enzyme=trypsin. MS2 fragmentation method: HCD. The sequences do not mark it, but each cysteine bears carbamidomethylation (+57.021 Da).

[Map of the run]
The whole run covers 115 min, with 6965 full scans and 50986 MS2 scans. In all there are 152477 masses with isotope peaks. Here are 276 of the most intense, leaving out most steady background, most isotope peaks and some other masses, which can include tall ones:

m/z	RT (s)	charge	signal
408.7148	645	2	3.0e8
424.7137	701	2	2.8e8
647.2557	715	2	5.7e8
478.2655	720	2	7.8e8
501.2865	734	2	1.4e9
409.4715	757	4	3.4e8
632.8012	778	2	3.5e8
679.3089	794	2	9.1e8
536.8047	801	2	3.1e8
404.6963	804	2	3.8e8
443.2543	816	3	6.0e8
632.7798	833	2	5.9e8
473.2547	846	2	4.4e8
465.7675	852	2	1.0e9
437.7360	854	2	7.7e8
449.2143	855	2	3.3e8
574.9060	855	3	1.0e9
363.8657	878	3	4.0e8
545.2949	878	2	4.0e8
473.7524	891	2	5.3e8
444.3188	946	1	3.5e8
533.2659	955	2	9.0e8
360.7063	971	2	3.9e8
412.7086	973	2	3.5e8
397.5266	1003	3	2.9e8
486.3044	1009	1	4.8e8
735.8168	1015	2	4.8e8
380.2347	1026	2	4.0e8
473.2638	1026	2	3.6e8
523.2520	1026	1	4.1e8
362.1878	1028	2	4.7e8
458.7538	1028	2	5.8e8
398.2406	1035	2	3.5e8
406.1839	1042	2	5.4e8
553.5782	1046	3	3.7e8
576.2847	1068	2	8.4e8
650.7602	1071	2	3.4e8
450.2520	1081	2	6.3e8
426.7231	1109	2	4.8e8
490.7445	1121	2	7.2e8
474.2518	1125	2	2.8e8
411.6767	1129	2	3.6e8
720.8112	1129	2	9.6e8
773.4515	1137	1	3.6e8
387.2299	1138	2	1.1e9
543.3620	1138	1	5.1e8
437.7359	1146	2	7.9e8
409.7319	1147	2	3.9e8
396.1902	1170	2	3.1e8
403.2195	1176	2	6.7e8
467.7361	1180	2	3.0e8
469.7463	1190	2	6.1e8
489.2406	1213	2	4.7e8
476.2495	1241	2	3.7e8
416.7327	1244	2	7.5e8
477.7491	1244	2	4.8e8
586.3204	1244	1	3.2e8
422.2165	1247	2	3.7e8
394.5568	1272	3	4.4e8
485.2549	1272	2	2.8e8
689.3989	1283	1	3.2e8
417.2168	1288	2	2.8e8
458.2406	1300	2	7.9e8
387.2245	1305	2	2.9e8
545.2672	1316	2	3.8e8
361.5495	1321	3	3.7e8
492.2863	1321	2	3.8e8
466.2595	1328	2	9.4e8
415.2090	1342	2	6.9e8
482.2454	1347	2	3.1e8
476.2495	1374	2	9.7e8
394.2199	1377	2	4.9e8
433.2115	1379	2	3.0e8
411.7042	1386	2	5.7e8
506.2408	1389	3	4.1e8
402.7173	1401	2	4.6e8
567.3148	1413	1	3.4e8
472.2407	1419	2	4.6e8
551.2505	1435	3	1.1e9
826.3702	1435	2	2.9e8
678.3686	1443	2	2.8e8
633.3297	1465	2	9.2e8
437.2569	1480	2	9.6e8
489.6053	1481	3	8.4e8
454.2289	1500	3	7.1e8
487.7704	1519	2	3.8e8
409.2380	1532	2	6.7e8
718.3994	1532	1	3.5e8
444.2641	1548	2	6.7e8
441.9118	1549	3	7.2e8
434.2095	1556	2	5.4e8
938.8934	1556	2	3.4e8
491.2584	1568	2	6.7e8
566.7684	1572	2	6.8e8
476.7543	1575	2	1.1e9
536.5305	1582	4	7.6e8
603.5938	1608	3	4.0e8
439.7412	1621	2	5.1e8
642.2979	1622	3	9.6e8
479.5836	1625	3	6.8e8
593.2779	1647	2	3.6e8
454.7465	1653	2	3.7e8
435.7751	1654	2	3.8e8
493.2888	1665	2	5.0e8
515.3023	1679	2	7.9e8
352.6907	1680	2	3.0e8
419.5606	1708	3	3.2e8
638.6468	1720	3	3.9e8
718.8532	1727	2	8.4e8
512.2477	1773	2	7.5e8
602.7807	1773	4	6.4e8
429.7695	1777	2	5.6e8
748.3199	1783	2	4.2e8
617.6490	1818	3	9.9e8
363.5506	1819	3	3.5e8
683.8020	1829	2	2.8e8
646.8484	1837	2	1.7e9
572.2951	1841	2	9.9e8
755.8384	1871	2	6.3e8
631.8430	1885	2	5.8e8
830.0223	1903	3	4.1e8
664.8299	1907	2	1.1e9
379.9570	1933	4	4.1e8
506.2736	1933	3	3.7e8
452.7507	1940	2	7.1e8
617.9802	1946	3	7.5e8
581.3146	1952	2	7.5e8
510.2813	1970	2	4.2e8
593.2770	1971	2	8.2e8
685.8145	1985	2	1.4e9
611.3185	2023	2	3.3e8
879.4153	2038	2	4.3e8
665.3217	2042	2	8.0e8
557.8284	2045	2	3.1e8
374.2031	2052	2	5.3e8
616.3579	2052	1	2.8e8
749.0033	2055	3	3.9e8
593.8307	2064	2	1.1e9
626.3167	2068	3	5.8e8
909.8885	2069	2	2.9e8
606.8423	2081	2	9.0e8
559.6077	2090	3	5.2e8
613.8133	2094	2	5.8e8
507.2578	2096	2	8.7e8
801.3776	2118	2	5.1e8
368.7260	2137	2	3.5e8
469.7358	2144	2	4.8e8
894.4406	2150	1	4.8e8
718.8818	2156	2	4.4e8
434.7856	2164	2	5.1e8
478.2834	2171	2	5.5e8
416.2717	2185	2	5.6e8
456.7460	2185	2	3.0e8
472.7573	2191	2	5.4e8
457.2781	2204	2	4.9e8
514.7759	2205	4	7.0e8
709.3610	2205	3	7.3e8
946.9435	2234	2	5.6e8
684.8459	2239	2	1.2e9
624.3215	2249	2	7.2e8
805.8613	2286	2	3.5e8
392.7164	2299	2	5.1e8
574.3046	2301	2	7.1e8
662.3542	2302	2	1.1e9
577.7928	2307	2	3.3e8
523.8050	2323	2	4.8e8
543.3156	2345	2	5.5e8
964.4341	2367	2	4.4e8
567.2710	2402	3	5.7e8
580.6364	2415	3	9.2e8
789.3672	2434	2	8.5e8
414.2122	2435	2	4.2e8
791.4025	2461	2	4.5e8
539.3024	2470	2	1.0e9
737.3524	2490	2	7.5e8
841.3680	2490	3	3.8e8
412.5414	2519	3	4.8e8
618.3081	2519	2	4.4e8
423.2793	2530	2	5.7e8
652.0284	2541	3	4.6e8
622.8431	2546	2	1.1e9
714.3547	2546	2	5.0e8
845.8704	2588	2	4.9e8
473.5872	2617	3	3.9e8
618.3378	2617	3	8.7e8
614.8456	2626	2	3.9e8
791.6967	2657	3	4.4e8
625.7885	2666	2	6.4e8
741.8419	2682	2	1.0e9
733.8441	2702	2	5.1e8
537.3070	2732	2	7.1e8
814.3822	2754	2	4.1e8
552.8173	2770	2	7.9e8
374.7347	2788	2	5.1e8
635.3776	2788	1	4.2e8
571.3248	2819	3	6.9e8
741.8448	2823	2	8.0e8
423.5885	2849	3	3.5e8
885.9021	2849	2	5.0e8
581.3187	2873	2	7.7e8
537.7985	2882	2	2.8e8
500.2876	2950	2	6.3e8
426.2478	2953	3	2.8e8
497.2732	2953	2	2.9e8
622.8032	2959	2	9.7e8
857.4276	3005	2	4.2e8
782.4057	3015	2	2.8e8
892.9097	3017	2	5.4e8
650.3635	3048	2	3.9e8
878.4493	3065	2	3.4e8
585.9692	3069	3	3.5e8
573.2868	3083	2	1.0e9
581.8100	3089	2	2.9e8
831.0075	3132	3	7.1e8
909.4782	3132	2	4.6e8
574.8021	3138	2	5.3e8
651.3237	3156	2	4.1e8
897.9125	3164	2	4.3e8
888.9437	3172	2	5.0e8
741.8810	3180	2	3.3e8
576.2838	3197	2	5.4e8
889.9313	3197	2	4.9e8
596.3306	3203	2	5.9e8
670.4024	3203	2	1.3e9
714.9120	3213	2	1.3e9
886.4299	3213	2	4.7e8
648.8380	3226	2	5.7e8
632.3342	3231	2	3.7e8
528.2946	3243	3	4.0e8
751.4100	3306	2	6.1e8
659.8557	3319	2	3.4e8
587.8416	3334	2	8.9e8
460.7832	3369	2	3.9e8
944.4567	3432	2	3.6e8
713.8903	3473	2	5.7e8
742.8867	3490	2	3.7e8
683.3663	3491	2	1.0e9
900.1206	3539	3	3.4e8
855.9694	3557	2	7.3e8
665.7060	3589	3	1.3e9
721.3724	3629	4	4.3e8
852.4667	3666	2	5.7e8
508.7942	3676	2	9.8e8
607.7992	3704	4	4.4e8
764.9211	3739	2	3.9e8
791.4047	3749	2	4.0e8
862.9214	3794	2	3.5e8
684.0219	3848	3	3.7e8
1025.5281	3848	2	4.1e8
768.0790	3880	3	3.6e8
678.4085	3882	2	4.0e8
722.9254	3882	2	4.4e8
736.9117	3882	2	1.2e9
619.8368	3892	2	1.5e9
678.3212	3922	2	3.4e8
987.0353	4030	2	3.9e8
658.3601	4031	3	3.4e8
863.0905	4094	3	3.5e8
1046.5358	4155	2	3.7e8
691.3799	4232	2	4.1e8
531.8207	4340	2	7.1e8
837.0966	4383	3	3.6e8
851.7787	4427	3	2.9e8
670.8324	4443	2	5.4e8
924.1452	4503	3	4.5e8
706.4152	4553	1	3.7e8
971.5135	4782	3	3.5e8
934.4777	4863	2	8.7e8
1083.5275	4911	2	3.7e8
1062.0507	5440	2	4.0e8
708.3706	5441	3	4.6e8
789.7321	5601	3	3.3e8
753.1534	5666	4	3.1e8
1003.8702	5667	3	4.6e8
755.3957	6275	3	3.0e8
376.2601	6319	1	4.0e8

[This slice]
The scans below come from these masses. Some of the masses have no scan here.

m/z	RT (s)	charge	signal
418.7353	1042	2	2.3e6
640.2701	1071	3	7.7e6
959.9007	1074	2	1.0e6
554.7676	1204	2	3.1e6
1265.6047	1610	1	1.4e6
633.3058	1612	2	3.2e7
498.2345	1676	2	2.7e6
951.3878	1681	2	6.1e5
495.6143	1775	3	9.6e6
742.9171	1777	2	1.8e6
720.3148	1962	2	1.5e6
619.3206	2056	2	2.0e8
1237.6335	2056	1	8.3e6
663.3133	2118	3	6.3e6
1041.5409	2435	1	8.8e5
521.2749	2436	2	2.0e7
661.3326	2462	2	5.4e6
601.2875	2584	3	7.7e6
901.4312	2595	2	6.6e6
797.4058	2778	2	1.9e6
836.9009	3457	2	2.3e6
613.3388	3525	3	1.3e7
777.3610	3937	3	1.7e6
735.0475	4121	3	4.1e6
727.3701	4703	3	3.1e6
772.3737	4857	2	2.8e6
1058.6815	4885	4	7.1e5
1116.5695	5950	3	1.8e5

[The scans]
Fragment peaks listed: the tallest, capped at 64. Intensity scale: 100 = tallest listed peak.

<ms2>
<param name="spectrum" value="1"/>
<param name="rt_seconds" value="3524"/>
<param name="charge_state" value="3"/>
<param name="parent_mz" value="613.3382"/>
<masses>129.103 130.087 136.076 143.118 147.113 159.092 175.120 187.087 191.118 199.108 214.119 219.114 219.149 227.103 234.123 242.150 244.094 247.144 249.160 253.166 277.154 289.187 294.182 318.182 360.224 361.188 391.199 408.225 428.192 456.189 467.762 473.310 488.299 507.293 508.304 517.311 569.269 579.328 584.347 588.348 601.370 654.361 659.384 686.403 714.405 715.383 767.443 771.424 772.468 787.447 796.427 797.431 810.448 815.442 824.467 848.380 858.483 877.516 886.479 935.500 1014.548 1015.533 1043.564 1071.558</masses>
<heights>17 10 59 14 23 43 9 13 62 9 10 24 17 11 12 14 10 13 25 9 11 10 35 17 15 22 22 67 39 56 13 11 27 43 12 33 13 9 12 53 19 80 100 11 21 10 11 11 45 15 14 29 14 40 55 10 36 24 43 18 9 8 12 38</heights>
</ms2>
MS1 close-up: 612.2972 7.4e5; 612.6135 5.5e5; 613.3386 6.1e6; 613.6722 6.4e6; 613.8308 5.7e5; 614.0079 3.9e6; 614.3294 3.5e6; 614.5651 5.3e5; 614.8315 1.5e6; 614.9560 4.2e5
Top hit: AFLRPETAQGIFVNFK 99%
Peaks accounted for: y1-H2O+ = 129.103 | y1-NH3+ = 130.087 | y1+ = 147.113 | a2+ = 191.118 | int PE-CO = 199.108 | int VN = 214.119 | b2+ = 219.114 | int FV-CO = 219.149 | int PE = 227.103 | int FV = 247.144 | y2-NH3+ = 277.154 | y2+ = 294.182 | int GIF = 318.182 | int FVN = 361.188 | y3-NH3+ = 391.199 | y3+ = 408.225 | b4+ = 488.299 | y4+ = 507.293 | y5+ = 654.361 | y6+ = 767.443 | a7+ = 787.447 | b7-H2O+ = 797.431 | y14++ = 810.448 | b7+ = 815.442 | y7+ = 824.467 | a8+ = 858.483 | b8+ = 886.479 | y8-NH3+ = 935.500 | a10+ = 1043.564 | b10+ = 1071.558

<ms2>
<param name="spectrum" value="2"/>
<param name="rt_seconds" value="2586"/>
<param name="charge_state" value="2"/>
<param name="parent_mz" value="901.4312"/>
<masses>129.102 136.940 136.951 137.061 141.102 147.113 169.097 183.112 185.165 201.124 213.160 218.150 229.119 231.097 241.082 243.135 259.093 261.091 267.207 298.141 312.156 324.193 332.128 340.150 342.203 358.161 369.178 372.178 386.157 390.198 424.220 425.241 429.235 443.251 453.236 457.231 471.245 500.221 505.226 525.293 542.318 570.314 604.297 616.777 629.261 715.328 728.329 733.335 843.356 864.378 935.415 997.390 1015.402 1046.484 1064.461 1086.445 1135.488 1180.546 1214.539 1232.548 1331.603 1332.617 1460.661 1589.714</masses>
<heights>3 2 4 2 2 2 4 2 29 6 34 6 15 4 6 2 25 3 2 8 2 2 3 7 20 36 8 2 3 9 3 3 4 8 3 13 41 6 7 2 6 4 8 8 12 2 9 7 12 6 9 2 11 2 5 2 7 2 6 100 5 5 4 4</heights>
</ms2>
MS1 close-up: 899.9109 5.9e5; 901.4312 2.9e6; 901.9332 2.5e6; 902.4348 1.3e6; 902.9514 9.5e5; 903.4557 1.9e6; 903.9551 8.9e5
Top hit: IVEEVPAEAMEVDGDAK 99%
Peaks accounted for: y1-H2O+ = 129.102 | int PA-CO = 141.102 | y1+ = 147.113 | int PA = 169.097 | a2+ = 185.165 | y2-NH3+ = 201.124 | b2+ = 213.160 | y2+ = 218.150 | int VE = 229.119 | int EE-CO = 231.097 | int EE-H2O = 241.082 | int EE = 259.093 | int ME = 261.091 | int PAE = 298.141 | b3-H2O+ = 324.193 | int EAM = 332.128 | int VEE-H2O = 340.150 | b3+ = 342.203 | int VEE = 358.161 | int PAEA = 369.178 | y4+ = 390.198 | a4+ = 443.251 | b4-H2O+ = 453.236 | int VEEV = 457.231 | b4+ = 471.245 | int PAEAM = 500.221 | y5+ = 505.226 | a5+ = 542.318 | b5+ = 570.314 | y6+ = 604.297 | y12++ = 616.777 | int PAEAME = 629.261 | y7-H2O+ = 715.328 | y7+ = 733.335 | y8+ = 864.378 | y9+ = 935.415 | y10+ = 1064.461 | y11+ = 1135.488 | y12-H2O+ = 1214.539 | y12+ = 1232.548 | y14+ = 1460.661 | y15+ = 1589.714

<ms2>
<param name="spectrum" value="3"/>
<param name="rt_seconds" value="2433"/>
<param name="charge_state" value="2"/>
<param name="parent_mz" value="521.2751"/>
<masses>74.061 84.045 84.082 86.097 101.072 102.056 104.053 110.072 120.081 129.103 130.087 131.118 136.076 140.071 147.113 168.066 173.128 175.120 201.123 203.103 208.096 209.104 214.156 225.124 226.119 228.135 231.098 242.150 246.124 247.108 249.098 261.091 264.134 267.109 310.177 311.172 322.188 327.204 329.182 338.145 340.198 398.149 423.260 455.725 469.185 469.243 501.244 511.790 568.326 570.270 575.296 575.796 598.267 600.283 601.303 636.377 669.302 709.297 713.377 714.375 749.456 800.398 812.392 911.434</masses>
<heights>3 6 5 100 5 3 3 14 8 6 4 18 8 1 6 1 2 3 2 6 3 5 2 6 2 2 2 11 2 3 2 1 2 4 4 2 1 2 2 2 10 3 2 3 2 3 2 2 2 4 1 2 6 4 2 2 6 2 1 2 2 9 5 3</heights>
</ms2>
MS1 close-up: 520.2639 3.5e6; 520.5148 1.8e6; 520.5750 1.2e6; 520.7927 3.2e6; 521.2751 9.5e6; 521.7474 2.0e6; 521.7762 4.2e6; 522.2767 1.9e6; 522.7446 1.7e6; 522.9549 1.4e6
Top hit: IQSLMEHAL 99%
Peaks accounted for: imm E-H2O = 84.045 | imm L/I = 86.097 | imm Q = 101.072 | imm E = 102.056 | imm M = 104.053 | imm H = 110.072 | int SL-CO = 173.128 | int SL = 201.123 | int HA = 209.104 | a2+ = 214.156 | b2-NH3+ = 225.124 | y4-H2O++ = 226.119 | b2+ = 242.150 | int EH-H2O = 249.098 | int ME = 261.091 | int EH = 267.109 | b3-H2O+ = 311.172 | y3-H2O+ = 322.188 | b3+ = 329.182 | int EHA = 338.145 | y3+ = 340.198 | int MEH = 398.149 | b8++ = 455.725 | int MEHA = 469.185 | y4+ = 469.243 | y5+ = 600.283 | y7+ = 800.398 | y8-NH3+ = 911.434

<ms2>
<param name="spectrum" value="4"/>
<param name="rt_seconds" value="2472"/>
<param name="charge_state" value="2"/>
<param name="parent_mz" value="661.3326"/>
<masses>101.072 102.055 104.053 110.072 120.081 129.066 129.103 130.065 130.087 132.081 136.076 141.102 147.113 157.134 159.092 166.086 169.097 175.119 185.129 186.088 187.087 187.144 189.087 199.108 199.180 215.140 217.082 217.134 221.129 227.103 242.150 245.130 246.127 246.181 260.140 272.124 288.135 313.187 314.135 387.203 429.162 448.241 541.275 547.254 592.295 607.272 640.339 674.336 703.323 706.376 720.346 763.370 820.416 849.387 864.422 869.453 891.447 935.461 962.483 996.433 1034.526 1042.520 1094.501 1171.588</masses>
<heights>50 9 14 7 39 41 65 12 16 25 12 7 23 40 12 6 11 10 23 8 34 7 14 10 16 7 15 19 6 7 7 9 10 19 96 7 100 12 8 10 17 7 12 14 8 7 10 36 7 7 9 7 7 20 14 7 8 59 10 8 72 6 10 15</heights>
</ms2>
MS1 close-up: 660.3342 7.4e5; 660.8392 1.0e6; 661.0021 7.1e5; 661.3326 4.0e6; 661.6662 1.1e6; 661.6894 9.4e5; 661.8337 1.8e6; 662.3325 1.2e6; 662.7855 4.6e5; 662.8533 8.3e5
Top hit: TWVATRPDTQF 99%
Peaks accounted for: imm Q = 101.072 | imm F = 120.081 | imm W = 159.092 | y1+ = 166.086 | a2+ = 260.140 | b2+ = 288.135 | int PDT = 314.135 | b3+ = 387.203 | b5-H2O+ = 541.275 | y5+ = 607.272 | y6+ = 763.370 | y7+ = 864.422 | y8+ = 935.461 | y9+ = 1034.526

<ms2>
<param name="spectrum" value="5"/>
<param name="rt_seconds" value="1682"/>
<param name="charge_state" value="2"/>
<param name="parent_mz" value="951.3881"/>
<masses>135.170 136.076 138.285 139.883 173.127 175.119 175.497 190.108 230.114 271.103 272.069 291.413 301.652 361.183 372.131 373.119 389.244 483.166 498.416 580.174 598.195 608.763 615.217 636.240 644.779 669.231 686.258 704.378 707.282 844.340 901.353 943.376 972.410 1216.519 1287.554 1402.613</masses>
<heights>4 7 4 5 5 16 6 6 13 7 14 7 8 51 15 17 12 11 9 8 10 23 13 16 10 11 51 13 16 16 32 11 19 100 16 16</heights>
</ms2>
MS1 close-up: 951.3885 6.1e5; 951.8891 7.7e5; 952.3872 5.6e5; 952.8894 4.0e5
Top hit: CQ[Ammonia-loss]TQNAPFAGHACDGER 60%; alternatively CQTQ[Ammonia-loss]NAPFAGHACDGER 10%
Same sequence; the site is what is uncertain.
Fragments explained for the first candidate: y1+ = 175.119 | int TQ = 230.114 | b2+ = 272.069 | y3+ = 361.183 | b3+ = 373.119 | b4-H2O+ = 483.166 | b5-NH3+ = 598.195 | y11++ = 608.763 | b5+ = 615.217 | y5+ = 636.240 | b6-NH3+ = 669.231 | b6+ = 686.258 | y6+ = 707.282 | y7+ = 844.340 | y8+ = 901.353 | y9+ = 972.410 | y11+ = 1216.519 | y12+ = 1287.554

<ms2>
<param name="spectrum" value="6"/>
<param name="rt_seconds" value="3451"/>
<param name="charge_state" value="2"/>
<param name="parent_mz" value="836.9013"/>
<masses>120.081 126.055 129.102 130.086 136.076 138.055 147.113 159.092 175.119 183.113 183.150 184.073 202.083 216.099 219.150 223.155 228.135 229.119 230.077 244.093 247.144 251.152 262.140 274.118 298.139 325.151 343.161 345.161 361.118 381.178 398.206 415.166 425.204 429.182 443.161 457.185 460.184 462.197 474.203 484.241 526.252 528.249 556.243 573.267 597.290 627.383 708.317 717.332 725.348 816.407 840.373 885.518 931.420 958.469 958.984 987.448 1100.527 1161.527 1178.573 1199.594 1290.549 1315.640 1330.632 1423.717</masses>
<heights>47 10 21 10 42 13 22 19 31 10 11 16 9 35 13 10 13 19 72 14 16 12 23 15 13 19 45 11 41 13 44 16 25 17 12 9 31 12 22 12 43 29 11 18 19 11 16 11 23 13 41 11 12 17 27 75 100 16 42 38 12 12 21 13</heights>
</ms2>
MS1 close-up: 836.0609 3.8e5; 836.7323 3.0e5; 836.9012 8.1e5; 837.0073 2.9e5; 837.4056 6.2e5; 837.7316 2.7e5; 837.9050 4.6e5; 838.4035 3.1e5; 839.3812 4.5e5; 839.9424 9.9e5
Top hit: LN[Deamidated]NMVLFDQATYDK 85%; alternatively LNN[Deamidated]MVLFDQATYDK 10%
Same sequence; the site is what is uncertain.
Fragments explained for the first candidate: imm F = 120.081 | y1-H2O+ = 129.102 | y1-NH3+ = 130.086 | imm Y = 136.076 | y1+ = 147.113 | int N[Deamidated]N-CO = 202.083 | int DQ-CO = 216.099 | b2+ = 229.119 | int N[Deamidated]N = 230.077 | int DQ = 244.093 | y2+ = 262.140 | b3-H2O+ = 325.151 | b3+ = 343.161 | int NMV = 345.161 | int N[Deamidated]NM = 361.118 | y3+ = 425.204 | int N[Deamidated]NMV = 460.184 | int FDQA = 462.197 | b4+ = 474.203 | y4+ = 526.252 | b5-NH3+ = 556.243 | b5+ = 573.267 | y5+ = 597.290 | y6-NH3+ = 708.317 | y6+ = 725.348 | y7+ = 840.373 | b8-NH3+ = 931.420 | y8+ = 987.448 | y9+ = 1100.527 | y10+ = 1199.594 | y11+ = 1330.632

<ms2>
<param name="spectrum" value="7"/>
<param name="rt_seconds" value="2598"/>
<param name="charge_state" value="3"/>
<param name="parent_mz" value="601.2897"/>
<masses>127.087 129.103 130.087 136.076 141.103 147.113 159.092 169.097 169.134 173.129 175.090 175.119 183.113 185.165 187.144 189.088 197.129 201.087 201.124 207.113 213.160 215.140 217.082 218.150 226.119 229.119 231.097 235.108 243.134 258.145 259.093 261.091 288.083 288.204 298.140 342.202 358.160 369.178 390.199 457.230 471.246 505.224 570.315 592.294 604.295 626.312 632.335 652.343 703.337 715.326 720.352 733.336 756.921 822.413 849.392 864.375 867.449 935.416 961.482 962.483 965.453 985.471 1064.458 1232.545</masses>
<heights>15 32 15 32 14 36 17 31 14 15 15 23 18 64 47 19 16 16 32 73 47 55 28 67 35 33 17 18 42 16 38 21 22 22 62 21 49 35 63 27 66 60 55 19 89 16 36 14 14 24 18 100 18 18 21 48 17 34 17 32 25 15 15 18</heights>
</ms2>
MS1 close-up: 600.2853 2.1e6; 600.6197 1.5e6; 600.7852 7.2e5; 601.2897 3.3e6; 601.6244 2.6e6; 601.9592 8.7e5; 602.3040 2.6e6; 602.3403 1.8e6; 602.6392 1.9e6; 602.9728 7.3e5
The same neutral mass as scan 2, in a different charge state and at about the same time. Recurring here: scan 2's y4+, y5+, y6+, y7+, y8+, y9+, y10+ and y12+.
Top hit: IVEEVPAEAMEVDGDAK 99%
Peaks accounted for: y1-H2O+ = 129.103 | y1-NH3+ = 130.087 | int PA-CO = 141.103 | y1+ = 147.113 | int PA = 169.097 | int VP-CO = 169.134 | a2+ = 185.165 | int VP = 197.129 | int AE = 201.087 | y2-NH3+ = 201.124 | b2+ = 213.160 | y2+ = 218.150 | int VE = 229.119 | int EE-CO = 231.097 | int EE = 259.093 | int ME = 261.091 | int DGD = 288.083 | int PAE = 298.140 | b3+ = 342.202 | int VEE = 358.160 | int PAEA = 369.178 | y4+ = 390.199 | int VEEV = 457.230 | b4+ = 471.246 | y5+ = 505.224 | b5+ = 570.315 | y6+ = 604.295 | y7-H2O+ = 715.326 | y7+ = 733.336 | y8+ = 864.375 | b8+ = 867.449 | y9+ = 935.416 | y10+ = 1064.458 | y12+ = 1232.545

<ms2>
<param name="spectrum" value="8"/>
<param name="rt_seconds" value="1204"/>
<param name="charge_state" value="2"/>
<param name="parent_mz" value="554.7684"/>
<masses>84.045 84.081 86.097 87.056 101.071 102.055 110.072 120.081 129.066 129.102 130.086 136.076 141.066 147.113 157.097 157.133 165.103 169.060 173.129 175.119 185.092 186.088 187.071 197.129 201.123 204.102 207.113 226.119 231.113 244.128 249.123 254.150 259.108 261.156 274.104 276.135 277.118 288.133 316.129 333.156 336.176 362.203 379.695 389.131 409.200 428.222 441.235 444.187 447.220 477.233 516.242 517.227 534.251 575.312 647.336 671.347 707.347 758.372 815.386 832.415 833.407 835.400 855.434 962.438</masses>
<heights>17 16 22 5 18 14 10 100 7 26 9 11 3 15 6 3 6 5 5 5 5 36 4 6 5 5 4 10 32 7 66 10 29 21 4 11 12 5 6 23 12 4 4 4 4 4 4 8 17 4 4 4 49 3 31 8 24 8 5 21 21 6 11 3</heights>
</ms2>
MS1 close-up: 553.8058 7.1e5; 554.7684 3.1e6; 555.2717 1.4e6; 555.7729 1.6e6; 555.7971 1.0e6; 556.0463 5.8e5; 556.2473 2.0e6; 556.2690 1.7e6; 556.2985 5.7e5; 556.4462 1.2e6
Top hit: EFGQISGENK 99%
Peaks accounted for: imm E-H2O = 84.045 | imm K-NH3 = 84.081 | imm L/I = 86.097 | imm N = 87.056 | imm Q = 101.071 | a1+ = 102.055 | imm F = 120.081 | y1-H2O+ = 129.102 | y1-NH3+ = 130.086 | y1+ = 147.113 | int GE-H2O = 169.060 | int IS-CO = 173.129 | int GQ = 186.088 | int GE = 187.071 | int IS = 201.123 | y2-NH3+ = 244.128 | a2+ = 249.123 | b2-H2O+ = 259.108 | y2+ = 261.156 | int SGE = 274.104 | b2+ = 277.118 | b3-H2O+ = 316.129 | int FGQ = 333.156 | b4-H2O+ = 444.187 | y4+ = 447.220 | y5-H2O+ = 516.242 | y5-NH3+ = 517.227 | y5+ = 534.251 | y6+ = 647.336 | y7-NH3+ = 758.372 | y8-NH3+ = 815.386 | y8+ = 832.415

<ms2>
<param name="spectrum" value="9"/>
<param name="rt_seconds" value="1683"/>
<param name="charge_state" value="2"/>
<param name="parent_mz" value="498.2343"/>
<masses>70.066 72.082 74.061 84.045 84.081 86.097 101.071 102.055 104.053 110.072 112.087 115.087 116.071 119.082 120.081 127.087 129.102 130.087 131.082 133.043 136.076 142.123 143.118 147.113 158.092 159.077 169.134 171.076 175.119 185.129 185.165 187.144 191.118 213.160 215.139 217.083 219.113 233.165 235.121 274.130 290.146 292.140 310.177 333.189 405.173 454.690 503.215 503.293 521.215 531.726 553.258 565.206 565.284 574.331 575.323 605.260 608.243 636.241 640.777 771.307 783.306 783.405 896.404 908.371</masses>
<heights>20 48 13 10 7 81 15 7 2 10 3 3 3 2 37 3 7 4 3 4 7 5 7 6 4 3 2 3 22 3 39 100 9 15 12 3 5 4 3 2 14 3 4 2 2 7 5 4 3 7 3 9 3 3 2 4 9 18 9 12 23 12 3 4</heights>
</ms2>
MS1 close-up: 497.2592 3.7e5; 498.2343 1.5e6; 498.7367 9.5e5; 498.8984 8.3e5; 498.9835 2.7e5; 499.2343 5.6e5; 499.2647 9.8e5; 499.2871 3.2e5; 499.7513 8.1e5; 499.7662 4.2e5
Top hit: VLFACDDR 99%
Peaks accounted for: imm V = 72.082 | imm L/I = 86.097 | imm R-NH3 = 112.087 | imm F = 120.081 | imm C(cam) = 133.043 | y1-NH3+ = 158.092 | y1+ = 175.119 | a2+ = 185.165 | int FA-CO = 191.118 | b2+ = 213.160 | int FA = 219.113 | y2+ = 290.146 | y3+ = 405.173 | y4+ = 565.206 | y5+ = 636.241 | y6+ = 783.306

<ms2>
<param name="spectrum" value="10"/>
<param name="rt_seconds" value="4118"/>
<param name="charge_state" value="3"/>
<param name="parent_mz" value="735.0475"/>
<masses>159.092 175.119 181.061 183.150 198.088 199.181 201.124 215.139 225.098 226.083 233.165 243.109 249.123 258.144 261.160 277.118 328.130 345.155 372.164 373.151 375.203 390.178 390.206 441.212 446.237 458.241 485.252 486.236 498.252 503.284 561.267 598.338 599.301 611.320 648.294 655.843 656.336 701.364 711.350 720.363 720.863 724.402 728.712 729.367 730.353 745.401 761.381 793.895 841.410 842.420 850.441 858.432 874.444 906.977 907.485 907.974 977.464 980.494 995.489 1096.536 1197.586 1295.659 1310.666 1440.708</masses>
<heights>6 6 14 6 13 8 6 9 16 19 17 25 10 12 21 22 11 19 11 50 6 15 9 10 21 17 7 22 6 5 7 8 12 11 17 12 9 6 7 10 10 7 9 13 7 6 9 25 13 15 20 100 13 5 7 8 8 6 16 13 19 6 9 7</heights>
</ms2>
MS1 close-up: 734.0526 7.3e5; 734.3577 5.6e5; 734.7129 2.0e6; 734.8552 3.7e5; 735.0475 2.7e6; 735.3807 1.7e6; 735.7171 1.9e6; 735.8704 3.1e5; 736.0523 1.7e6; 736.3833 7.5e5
Top hit: QNFLLFEITTHPLSDGNQK selected as M+1 99%
Peaks accounted for: int LS = 201.124 | int IT = 215.139 | b2-H2O+ = 225.098 | b2-NH3+ = 226.083 | int FL-CO = 233.165 | b2+ = 243.109 | int FE-CO = 249.123 | y2-NH3+ = 258.144 | int FL = 261.160 | int FE = 277.118 | b3-H2O+ = 372.164 | b3-NH3+ = 373.151 | int NFL = 375.203 | b3+ = 390.178 | int LFE = 390.206 | y4+ = 446.237 | b4-H2O+ = 485.252 | b4-NH3+ = 486.236 | y9++ = 498.252 | int LLFE = 503.284 | y5+ = 561.267 | b5-H2O+ = 598.338 | y11++ = 599.301 | y6+ = 648.294 | y12++ = 655.843 | y13-H2O++ = 711.350 | y13++ = 720.363 | y13++ isotope = 720.863 | prec-H2O+++ = 728.712 | b6-H2O+ = 745.401 | y7+ = 761.381 | y14++ = 793.895 | y8-NH3+ = 841.410 | y8-NH3+ isotope = 842.420 | y15++ = 850.441 | y8+ = 858.432 | b7-H2O+ = 874.444 | y16++ = 906.977 | y16++ isotope = 907.485 | y9-H2O+ = 977.464 | y9+ = 995.489 | y10+ = 1096.536 | y11+ = 1197.586 | y12+ = 1310.666

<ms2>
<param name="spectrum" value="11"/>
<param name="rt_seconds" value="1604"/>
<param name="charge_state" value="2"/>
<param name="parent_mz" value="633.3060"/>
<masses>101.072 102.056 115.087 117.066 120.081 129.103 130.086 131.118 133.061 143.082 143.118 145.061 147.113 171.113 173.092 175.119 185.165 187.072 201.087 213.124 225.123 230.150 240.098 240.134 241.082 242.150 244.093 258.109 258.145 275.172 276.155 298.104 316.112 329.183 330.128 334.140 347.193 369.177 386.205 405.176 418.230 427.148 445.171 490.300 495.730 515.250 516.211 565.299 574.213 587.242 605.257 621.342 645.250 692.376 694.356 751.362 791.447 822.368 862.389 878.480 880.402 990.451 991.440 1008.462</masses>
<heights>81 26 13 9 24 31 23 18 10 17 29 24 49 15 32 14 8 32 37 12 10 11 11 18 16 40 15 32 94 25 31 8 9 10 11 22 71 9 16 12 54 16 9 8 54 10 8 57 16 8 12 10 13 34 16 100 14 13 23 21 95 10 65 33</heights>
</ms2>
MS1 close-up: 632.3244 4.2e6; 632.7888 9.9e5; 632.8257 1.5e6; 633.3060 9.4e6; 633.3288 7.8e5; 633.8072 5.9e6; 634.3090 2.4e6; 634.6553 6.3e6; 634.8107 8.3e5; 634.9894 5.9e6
Top hit: SGLQEGEFAAEK 99%
Peaks accounted for: imm Q = 101.072 | imm E = 102.056 | int AA-CO = 115.087 | a2+ = 117.066 | imm F = 120.081 | y1-H2O+ = 129.103 | y1-NH3+ = 130.086 | int AA = 143.082 | int GL-CO = 143.118 | b2+ = 145.061 | y1+ = 147.113 | int GL = 171.113 | int AE-CO = 173.092 | int EG = 187.072 | int AE = 201.087 | a3+ = 230.150 | int QE-H2O = 240.098 | b3-H2O+ = 240.134 | int LQ = 242.150 | int QE = 258.109 | b3+ = 258.145 | y2+ = 276.155 | int EGE-H2O = 298.104 | int EGE = 316.112 | y3-H2O+ = 329.183 | int GEF = 334.140 | y3+ = 347.193 | b4-NH3+ = 369.177 | b4+ = 386.205 | int GEFA = 405.176 | y4+ = 418.230 | y9-H2O++ = 495.730 | b5+ = 515.250 | y5+ = 565.299 | y7+ = 751.362 | y8-H2O+ = 862.389 | y8+ = 880.402 | b10+ = 990.451 | y9-NH3+ = 991.440 | y9+ = 1008.462

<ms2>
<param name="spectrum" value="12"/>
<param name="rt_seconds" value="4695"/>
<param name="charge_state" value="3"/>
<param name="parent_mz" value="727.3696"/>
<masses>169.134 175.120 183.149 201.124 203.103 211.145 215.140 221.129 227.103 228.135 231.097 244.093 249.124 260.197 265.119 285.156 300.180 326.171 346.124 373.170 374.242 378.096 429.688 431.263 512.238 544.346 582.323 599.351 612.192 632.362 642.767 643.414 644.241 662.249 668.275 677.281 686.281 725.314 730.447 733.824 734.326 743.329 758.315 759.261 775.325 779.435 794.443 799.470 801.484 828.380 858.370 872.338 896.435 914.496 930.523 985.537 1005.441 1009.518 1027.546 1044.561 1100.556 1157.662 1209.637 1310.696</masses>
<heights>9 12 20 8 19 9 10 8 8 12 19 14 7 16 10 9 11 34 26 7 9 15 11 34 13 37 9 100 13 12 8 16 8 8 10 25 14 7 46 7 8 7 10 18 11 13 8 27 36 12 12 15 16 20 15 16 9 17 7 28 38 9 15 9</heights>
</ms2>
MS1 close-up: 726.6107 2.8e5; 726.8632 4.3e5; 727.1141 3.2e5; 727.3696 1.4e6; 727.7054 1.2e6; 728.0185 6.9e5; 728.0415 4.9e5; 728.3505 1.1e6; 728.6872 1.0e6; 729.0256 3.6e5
Top hit: TEDMANLTFLNEASVLGNLK 99%
Peaks accounted for: a2+ = 203.103 | b2+ = 231.097 | y2+ = 260.197 | int LGN = 285.156 | b3+ = 346.124 | y3+ = 374.242 | y4+ = 431.263 | y5+ = 544.346 | y6+ = 643.414 | b6-H2O+ = 644.241 | b6+ = 662.249 | y7+ = 730.447 | b7-NH3+ = 758.315 | b7+ = 775.325 | y8+ = 801.484 | b8-H2O+ = 858.370 | y9+ = 930.523 | b9-H2O+ = 1005.441 | y10-NH3+ = 1027.546 | y10+ = 1044.561 | y11+ = 1157.662
Likely interfering peptide: DM[Oxidation]DYAFLPIDADSIPEVVR, 3+, precursor 728.02. Ions: y1+ = 175.120 | b3+ = 378.096 | y5+ = 599.351 | b6+ = 759.261 | y7+ = 799.470 | y8+ = 914.496 | y9+ = 985.537 | y10+ = 1100.556 | y12+ = 1310.696

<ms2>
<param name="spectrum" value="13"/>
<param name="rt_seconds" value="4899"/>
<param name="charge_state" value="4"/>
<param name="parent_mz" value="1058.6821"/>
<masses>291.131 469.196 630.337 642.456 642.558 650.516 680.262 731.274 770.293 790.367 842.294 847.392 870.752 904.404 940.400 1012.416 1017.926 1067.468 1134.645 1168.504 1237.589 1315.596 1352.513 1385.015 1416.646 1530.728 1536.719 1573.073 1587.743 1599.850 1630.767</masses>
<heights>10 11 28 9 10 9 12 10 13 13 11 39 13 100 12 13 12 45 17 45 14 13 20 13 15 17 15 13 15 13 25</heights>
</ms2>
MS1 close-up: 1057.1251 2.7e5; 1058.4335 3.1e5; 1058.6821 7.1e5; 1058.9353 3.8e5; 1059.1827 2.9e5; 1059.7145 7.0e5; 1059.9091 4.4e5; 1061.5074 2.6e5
Top hit: QDAGPCETYSDQWFYNAFSQECETFTYGGCGGNLNR selected as M+2 65%; alternatively QDAGPCETYSDQWFYN[Deamidated]AFSQECETFTYGGCGGNLNR selected as M+1 15%
Either deamidation, or the instrument picked a heavier isotope.
Fragments explained for the first candidate: b5+ = 469.196 | y6+ = 630.337 | y7+ = 790.367 | b8-NH3+ = 842.294 | y8+ = 847.392 | y9+ = 904.404 | y10+ = 1067.468 | y11+ = 1168.504 | y12+ = 1315.596 | b12+ = 1352.513 | y13+ = 1416.646

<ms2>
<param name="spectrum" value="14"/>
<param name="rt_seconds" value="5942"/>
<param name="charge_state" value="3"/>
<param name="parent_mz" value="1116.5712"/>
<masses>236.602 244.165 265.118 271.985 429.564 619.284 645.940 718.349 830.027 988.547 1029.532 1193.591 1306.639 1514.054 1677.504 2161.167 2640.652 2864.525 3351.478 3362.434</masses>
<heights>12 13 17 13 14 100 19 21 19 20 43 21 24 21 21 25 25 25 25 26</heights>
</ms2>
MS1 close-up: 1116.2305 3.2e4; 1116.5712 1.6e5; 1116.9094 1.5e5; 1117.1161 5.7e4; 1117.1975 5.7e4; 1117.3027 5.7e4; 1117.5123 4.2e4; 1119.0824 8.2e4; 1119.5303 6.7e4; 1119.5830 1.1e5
Top hit: TYISQVFDSLGISTNVMNAIYPTIVPCNTK selected as M+1 55%
Peaks accounted for: b2+ = 265.118 | y5+ = 619.284 | y6+ = 718.349 | y9+ = 1029.532 | b11-H2O+ = 1193.591

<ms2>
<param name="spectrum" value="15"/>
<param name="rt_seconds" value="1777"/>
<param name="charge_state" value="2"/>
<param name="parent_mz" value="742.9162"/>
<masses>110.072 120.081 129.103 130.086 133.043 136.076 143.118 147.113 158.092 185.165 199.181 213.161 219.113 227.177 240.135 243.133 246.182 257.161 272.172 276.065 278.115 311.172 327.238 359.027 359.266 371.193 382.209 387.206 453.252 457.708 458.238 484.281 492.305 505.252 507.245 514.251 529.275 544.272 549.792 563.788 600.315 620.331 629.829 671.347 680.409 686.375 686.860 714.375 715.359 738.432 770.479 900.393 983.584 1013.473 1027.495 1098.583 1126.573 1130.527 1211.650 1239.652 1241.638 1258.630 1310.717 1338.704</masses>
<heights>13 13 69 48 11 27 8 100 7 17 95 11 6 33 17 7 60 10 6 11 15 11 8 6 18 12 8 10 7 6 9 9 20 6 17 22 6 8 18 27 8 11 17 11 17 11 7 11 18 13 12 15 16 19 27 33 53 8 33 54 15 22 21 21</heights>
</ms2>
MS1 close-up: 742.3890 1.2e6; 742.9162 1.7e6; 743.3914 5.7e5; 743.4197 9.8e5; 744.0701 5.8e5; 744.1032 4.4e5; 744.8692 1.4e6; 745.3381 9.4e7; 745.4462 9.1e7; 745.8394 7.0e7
Top hit: LICDGRPASGVLVK 99%
Peaks accounted for: y1-H2O+ = 129.103 | y1-NH3+ = 130.086 | imm C(cam) = 133.043 | y1+ = 147.113 | int VL-CO = 185.165 | a2+ = 199.181 | int VL = 213.161 | b2+ = 227.177 | y2+ = 246.182 | int CD = 276.065 | y3+ = 359.266 | b3+ = 387.206 | y10++ = 492.305 | b10-H2O++ = 505.252 | b10++ = 514.251 | b11++ = 563.788 | b12++ = 620.331 | y12++ = 629.829 | y13++ = 686.375 | b6+ = 715.359 | y8+ = 770.479 | b10+ = 1027.495 | b11+ = 1126.573 | a12+ = 1211.650 | b12+ = 1239.652 | y12-NH3+ = 1241.638

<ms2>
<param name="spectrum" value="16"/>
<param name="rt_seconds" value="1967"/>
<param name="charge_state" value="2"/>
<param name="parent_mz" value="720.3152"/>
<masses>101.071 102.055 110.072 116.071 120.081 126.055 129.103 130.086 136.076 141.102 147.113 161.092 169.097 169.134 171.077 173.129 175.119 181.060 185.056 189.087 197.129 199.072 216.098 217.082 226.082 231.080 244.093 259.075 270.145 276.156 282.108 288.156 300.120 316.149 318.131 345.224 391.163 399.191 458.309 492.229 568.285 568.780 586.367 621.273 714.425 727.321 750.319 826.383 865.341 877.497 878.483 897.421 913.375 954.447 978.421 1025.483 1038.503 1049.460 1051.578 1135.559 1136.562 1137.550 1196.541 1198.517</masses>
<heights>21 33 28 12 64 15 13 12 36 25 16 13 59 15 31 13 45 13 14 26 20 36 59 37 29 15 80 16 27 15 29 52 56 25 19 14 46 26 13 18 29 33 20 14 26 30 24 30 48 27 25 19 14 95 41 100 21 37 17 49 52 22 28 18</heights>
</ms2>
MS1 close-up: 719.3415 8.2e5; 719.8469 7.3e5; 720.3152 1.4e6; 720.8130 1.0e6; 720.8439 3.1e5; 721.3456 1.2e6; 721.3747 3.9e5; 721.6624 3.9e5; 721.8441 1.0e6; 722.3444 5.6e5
Top hit: NEFALDEEDTEK 99%
Peaks accounted for: imm E = 102.055 | imm F = 120.081 | y1-H2O+ = 129.103 | y1-NH3+ = 130.086 | y1+ = 147.113 | a2+ = 216.098 | b2-H2O+ = 226.082 | b2+ = 244.093 | y2+ = 276.156 | b3+ = 391.163 | y4+ = 492.229 | y5+ = 621.273 | y6+ = 750.319 | y7+ = 865.341 | y8+ = 978.421 | y9+ = 1049.460 | y10+ = 1196.541

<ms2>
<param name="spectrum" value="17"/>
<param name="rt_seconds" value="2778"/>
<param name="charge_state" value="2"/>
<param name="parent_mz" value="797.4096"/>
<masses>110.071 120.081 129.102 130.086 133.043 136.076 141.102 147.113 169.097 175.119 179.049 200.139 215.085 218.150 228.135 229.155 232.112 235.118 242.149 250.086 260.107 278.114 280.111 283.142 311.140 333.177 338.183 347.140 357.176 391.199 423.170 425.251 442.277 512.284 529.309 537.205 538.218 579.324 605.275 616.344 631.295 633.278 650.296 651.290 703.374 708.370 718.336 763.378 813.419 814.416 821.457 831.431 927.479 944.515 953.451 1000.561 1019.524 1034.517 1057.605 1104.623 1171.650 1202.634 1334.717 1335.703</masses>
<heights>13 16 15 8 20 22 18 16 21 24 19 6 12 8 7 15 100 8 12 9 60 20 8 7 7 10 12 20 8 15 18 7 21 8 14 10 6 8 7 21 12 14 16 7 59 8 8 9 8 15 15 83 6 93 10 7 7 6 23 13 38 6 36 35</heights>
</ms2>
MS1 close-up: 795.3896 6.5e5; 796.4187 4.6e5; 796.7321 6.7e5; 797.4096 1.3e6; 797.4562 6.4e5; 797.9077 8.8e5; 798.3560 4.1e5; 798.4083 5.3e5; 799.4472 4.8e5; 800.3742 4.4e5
Top hit: CVYNLLQSSSPAVR 99%
Peaks accounted for: a1+ = 133.043 | imm Y = 136.076 | int PA-CO = 141.102 | int PA = 169.097 | y1+ = 175.119 | int NL-CO = 200.139 | int NL = 228.135 | a2+ = 232.112 | int LQ = 242.149 | b2+ = 260.107 | int YN = 278.114 | int YNL = 391.199 | b3+ = 423.170 | y4-NH3+ = 425.251 | y4+ = 442.277 | y5-NH3+ = 512.284 | y5+ = 529.309 | y6+ = 616.344 | b5+ = 650.296 | y7+ = 703.374 | b6+ = 763.378 | y8-H2O+ = 813.419 | y8+ = 831.431 | y9+ = 944.515 | y10+ = 1057.605 | y11+ = 1171.650 | y12+ = 1334.717

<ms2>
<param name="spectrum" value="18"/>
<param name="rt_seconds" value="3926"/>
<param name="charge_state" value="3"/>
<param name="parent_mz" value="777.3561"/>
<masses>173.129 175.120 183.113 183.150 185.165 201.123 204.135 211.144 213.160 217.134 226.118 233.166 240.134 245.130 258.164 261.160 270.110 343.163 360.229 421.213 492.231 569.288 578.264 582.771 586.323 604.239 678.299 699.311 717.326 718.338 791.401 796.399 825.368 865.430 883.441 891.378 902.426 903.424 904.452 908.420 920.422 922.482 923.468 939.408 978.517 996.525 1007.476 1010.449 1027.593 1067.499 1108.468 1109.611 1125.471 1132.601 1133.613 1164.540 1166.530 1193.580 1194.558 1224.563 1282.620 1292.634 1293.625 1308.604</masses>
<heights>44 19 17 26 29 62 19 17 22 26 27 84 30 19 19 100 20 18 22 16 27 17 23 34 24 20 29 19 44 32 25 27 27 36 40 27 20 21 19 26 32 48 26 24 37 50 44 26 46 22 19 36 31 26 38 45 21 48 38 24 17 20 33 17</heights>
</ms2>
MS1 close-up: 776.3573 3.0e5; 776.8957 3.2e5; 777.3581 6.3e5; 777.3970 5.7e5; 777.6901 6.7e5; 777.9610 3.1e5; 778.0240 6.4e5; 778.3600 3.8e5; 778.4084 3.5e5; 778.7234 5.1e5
Top hit: CTN[Deamidated]GAVLFASGSPFENVEMNGK 85%
Peaks accounted for: y2+ = 204.135 | y5+ = 578.264 | y10++ = 582.771 | b6+ = 604.239 | b7-H2O+ = 699.311 | b7+ = 717.326 | y8-H2O+ = 902.426 | y8-H2O+ isotope = 903.424 | y17-H2O++ = 904.452 | y8+ = 920.422 | y9+ = 1067.499 | y10+ = 1164.540 | b12+ = 1166.530 | y12+ = 1308.604

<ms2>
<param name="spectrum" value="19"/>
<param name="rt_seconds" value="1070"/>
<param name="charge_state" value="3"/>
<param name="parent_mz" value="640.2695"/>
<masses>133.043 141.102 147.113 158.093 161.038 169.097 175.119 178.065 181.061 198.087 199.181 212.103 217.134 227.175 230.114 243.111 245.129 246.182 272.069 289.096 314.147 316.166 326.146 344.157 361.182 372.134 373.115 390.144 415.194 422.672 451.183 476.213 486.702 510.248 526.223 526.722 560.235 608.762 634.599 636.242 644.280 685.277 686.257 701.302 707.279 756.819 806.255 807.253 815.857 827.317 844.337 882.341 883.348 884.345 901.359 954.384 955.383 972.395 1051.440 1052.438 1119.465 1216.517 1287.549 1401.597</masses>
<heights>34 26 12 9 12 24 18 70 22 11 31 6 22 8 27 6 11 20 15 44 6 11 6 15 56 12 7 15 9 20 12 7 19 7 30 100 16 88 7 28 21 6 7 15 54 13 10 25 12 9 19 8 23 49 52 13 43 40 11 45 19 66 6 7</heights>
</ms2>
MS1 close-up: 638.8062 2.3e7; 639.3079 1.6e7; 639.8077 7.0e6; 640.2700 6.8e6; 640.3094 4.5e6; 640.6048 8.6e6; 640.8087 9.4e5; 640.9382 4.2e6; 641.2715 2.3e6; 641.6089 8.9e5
Top hit: CQTQNAPFAGHACDGER 99%
Peaks accounted for: a1+ = 133.043 | int AP-CO = 141.102 | y1-NH3+ = 158.093 | int AP = 169.097 | y1+ = 175.119 | int QT-H2O = 212.103 | int PF-CO = 217.134 | int QT = 230.114 | int QN = 243.111 | int PF = 245.129 | b2-NH3+ = 272.069 | b2+ = 289.096 | int QNA = 314.147 | int APF = 316.166 | y3-NH3+ = 344.157 | y3+ = 361.182 | b3-H2O+ = 372.134 | b3-NH3+ = 373.115 | b3+ = 390.144 | int TQNA = 415.194 | y7++ = 422.672 | y8++ = 451.183 | y4+ = 476.213 | y9++ = 486.702 | int PFAGH = 510.248 | y10++ = 560.235 | y11++ = 608.762 | prec-NH3+++ = 634.599 | y5+ = 636.242 | y12++ = 644.280 | b6-H2O+ = 685.277 | b6-NH3+ = 686.257 | y13++ = 701.302 | y6+ = 707.279 | y14-NH3++ = 756.819 | y15++ = 815.857 | y7-NH3+ = 827.317 | y7+ = 844.337 | y8-H2O+ = 883.348 | y8+ = 901.359 | y9-H2O+ = 954.384 | y9+ = 972.395 | y10+ = 1119.465 | y11+ = 1216.517 | y12+ = 1287.549 | y13+ = 1401.597

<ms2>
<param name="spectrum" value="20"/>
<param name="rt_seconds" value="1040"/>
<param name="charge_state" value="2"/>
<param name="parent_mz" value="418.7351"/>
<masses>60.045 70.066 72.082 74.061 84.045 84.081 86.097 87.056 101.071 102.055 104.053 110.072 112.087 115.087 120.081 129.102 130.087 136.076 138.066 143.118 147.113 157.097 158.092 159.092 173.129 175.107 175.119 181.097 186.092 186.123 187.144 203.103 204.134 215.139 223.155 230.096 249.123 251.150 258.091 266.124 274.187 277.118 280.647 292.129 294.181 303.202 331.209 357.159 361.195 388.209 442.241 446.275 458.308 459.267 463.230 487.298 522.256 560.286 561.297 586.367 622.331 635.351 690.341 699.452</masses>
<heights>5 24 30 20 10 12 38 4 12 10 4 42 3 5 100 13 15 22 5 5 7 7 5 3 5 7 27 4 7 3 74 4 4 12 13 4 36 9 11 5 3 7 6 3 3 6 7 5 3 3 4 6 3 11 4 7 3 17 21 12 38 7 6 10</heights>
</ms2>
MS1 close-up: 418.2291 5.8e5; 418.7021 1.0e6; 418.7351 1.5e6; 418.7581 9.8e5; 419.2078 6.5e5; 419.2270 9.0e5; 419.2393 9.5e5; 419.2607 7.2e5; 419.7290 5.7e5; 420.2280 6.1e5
Top hit: TLYQGVR 99%
Peaks accounted for: imm V = 72.082 | a1+ = 74.061 | imm Q-NH3 = 84.045 | imm L/I = 86.097 | imm Q = 101.071 | imm R-NH3 = 112.087 | imm Y = 136.076 | y1-NH3+ = 158.092 | y1+ = 175.119 | a2+ = 187.144 | b2+ = 215.139 | y2+ = 274.187 | y3+ = 331.209 | y4-NH3+ = 442.241 | y4+ = 459.267 | y5+ = 622.331

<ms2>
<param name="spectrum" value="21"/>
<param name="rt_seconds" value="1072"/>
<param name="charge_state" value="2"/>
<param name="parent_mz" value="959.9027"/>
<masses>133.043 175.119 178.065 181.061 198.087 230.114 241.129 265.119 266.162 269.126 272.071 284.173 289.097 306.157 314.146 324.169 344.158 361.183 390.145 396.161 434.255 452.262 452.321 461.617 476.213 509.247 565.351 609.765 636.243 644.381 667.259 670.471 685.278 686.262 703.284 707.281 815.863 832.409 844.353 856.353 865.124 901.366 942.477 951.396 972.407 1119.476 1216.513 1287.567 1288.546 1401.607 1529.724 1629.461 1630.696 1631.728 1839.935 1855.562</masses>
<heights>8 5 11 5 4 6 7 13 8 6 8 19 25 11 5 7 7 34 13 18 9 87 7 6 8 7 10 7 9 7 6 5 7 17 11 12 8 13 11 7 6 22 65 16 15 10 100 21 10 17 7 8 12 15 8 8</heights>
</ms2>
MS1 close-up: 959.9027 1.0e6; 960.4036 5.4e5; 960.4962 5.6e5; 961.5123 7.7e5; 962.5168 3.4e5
Same neutral mass as scan 19, in a different charge state and at about the same time. The peaks in common include that scan's y7+, y8+, y9+, y10+, y11+, y12+, y13+ and y15++.
Top hit: CQTQNAPFAGHACDGER 99%
Peaks accounted for: a1+ = 133.043 | y1+ = 175.119 | int QT = 230.114 | b2-NH3+ = 272.071 | b2+ = 289.097 | int QNA = 314.146 | y3-NH3+ = 344.158 | y3+ = 361.183 | b3+ = 390.145 | y4+ = 476.213 | y5+ = 636.243 | b6-H2O+ = 685.278 | b6-NH3+ = 686.262 | b6+ = 703.284 | y6+ = 707.281 | y15++ = 815.863 | y7+ = 844.353 | y8+ = 901.366 | prec-NH3++ = 951.396 | y9+ = 972.407 | y10+ = 1119.476 | y11+ = 1216.513 | y12+ = 1287.567 | y13+ = 1401.607 | y15+ = 1630.696

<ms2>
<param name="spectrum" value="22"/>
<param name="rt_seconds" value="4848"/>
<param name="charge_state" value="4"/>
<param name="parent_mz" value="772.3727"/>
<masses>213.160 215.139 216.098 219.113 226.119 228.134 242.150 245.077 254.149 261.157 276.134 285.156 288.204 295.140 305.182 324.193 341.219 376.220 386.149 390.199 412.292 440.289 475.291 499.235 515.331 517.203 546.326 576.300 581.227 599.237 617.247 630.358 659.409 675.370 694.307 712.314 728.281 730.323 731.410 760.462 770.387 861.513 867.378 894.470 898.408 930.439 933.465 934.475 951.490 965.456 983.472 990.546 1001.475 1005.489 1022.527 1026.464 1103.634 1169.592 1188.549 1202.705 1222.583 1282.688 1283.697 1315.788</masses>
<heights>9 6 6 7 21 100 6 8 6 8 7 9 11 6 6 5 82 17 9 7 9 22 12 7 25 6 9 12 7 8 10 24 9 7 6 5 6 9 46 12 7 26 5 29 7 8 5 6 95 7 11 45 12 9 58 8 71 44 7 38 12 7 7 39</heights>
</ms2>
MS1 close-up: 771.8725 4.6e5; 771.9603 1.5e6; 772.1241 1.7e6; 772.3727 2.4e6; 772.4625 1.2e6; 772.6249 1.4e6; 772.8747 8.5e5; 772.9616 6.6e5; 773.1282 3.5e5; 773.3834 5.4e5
Top hit: GSSPQCISLAWSQDGQTLFAGYTDNIIR selected as M+1 70%; alternatively GSSPQCISLAWSQ[Deamidated]DGQTLFAGYTDNIIR 10%; alternatively GSSPQCISLAWSQDGQ[Deamidated]TLFAGYTDNIIR 10%
Either deamidation, or the instrument picked a heavier isotope.
Fragments explained for the first candidate: int FAG = 276.134 | y2+ = 288.204 | int NII = 341.219 | int PQC = 386.149 | int PQCI = 499.235 | y4+ = 515.331 | int WSQD = 517.203 | y10-H2O++ = 576.300 | y5+ = 630.358 | b7-H2O+ = 712.314 | b7+ = 730.323 | y6+ = 731.410 | y7+ = 894.470 | b9+ = 930.439 | y8-NH3+ = 934.475 | y8+ = 951.490 | b10-H2O+ = 983.472 | b10+ = 1001.475 | y9-NH3+ = 1005.489 | y9+ = 1022.527 | y10+ = 1169.592 | y11+ = 1282.688 | y11+ isotope = 1283.697

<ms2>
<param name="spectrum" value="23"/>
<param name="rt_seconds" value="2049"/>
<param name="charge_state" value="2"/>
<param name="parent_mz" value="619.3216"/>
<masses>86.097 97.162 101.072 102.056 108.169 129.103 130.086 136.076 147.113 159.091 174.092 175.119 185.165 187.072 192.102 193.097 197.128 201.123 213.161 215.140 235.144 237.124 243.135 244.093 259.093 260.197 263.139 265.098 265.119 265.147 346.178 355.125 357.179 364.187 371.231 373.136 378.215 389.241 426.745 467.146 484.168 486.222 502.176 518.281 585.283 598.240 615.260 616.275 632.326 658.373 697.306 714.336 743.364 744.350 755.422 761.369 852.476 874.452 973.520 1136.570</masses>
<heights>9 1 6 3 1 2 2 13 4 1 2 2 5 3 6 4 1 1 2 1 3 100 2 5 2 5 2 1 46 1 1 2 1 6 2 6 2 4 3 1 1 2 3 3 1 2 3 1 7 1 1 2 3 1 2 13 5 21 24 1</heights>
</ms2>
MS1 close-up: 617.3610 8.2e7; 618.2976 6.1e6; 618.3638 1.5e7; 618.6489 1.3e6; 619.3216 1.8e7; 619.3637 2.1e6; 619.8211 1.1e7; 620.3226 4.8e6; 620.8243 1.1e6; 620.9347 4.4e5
Top hit: TYVLENEELK 99%
Peaks accounted for: imm L/I = 86.097 | imm E = 102.056 | y1-H2O+ = 129.103 | y1-NH3+ = 130.086 | imm Y = 136.076 | y1+ = 147.113 | int VL-CO = 185.165 | int VL = 213.161 | int LE-CO = 215.140 | int YV-CO = 235.144 | a2+ = 237.124 | int LE = 243.135 | int EN = 244.093 | int EE = 259.093 | y2+ = 260.197 | int YV = 263.139 | b2+ = 265.119 | b3-H2O+ = 346.178 | int ENE-H2O = 355.125 | int LEN = 357.179 | b3+ = 364.187 | y3-H2O+ = 371.231 | int ENE = 373.136 | y3+ = 389.241 | int LENE = 486.222 | int ENEE = 502.176 | y4+ = 518.281 | y5+ = 632.326 | y6-H2O+ = 743.364 | y6+ = 761.369 | y7+ = 874.452 | y8+ = 973.520

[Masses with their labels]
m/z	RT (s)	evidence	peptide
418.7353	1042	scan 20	TLYQGVR
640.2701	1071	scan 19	CQTQNAPFAGHACDGER
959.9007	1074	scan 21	CQTQNAPFAGHACDGER
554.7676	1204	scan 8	EFGQISGENK
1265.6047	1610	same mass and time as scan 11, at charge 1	SGLQEGEFAAEK
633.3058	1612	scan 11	SGLQEGEFAAEK
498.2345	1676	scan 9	VLFACDDR
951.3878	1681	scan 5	CQ[Ammonia-loss]TQNAPFAGHACDGER (uncertain)
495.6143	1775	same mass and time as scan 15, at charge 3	LICDGRPASGVLVK
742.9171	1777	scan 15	LICDGRPASGVLVK
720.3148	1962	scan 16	NEFALDEEDTEK
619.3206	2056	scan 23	TYVLENEELK
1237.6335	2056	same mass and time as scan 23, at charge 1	TYVLENEELK
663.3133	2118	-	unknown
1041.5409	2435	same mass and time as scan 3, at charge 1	IQSLMEHAL
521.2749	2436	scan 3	IQSLMEHAL
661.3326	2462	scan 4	TWVATRPDTQF
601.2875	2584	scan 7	IVEEVPAEAMEVDGDAK
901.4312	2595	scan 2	IVEEVPAEAMEVDGDAK
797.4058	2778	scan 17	CVYNLLQSSSPAVR
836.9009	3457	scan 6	LN[Deamidated]NMVLFDQATYDK (site uncertain)
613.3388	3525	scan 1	AFLRPETAQGIFVNFK
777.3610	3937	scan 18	CTN[Deamidated]GAVLFASGSPFENVEMNGK
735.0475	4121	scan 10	QNFLLFEITTHPLSDGNQK selected as M+1
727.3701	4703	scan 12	TEDMANLTFLNEASVLGNLK
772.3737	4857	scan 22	GSSPQCISLAWSQDGQTLFAGYTDNIIR selected as M+1 (uncertain)
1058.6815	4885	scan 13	QDAGPCETYSDQWFYNAFSQECETFTYGGCGGNLNR selected as M+2 (uncertain)
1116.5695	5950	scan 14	TYISQVFDSLGISTNVMNAIYPTIVPCNTK selected as M+1 (uncertain)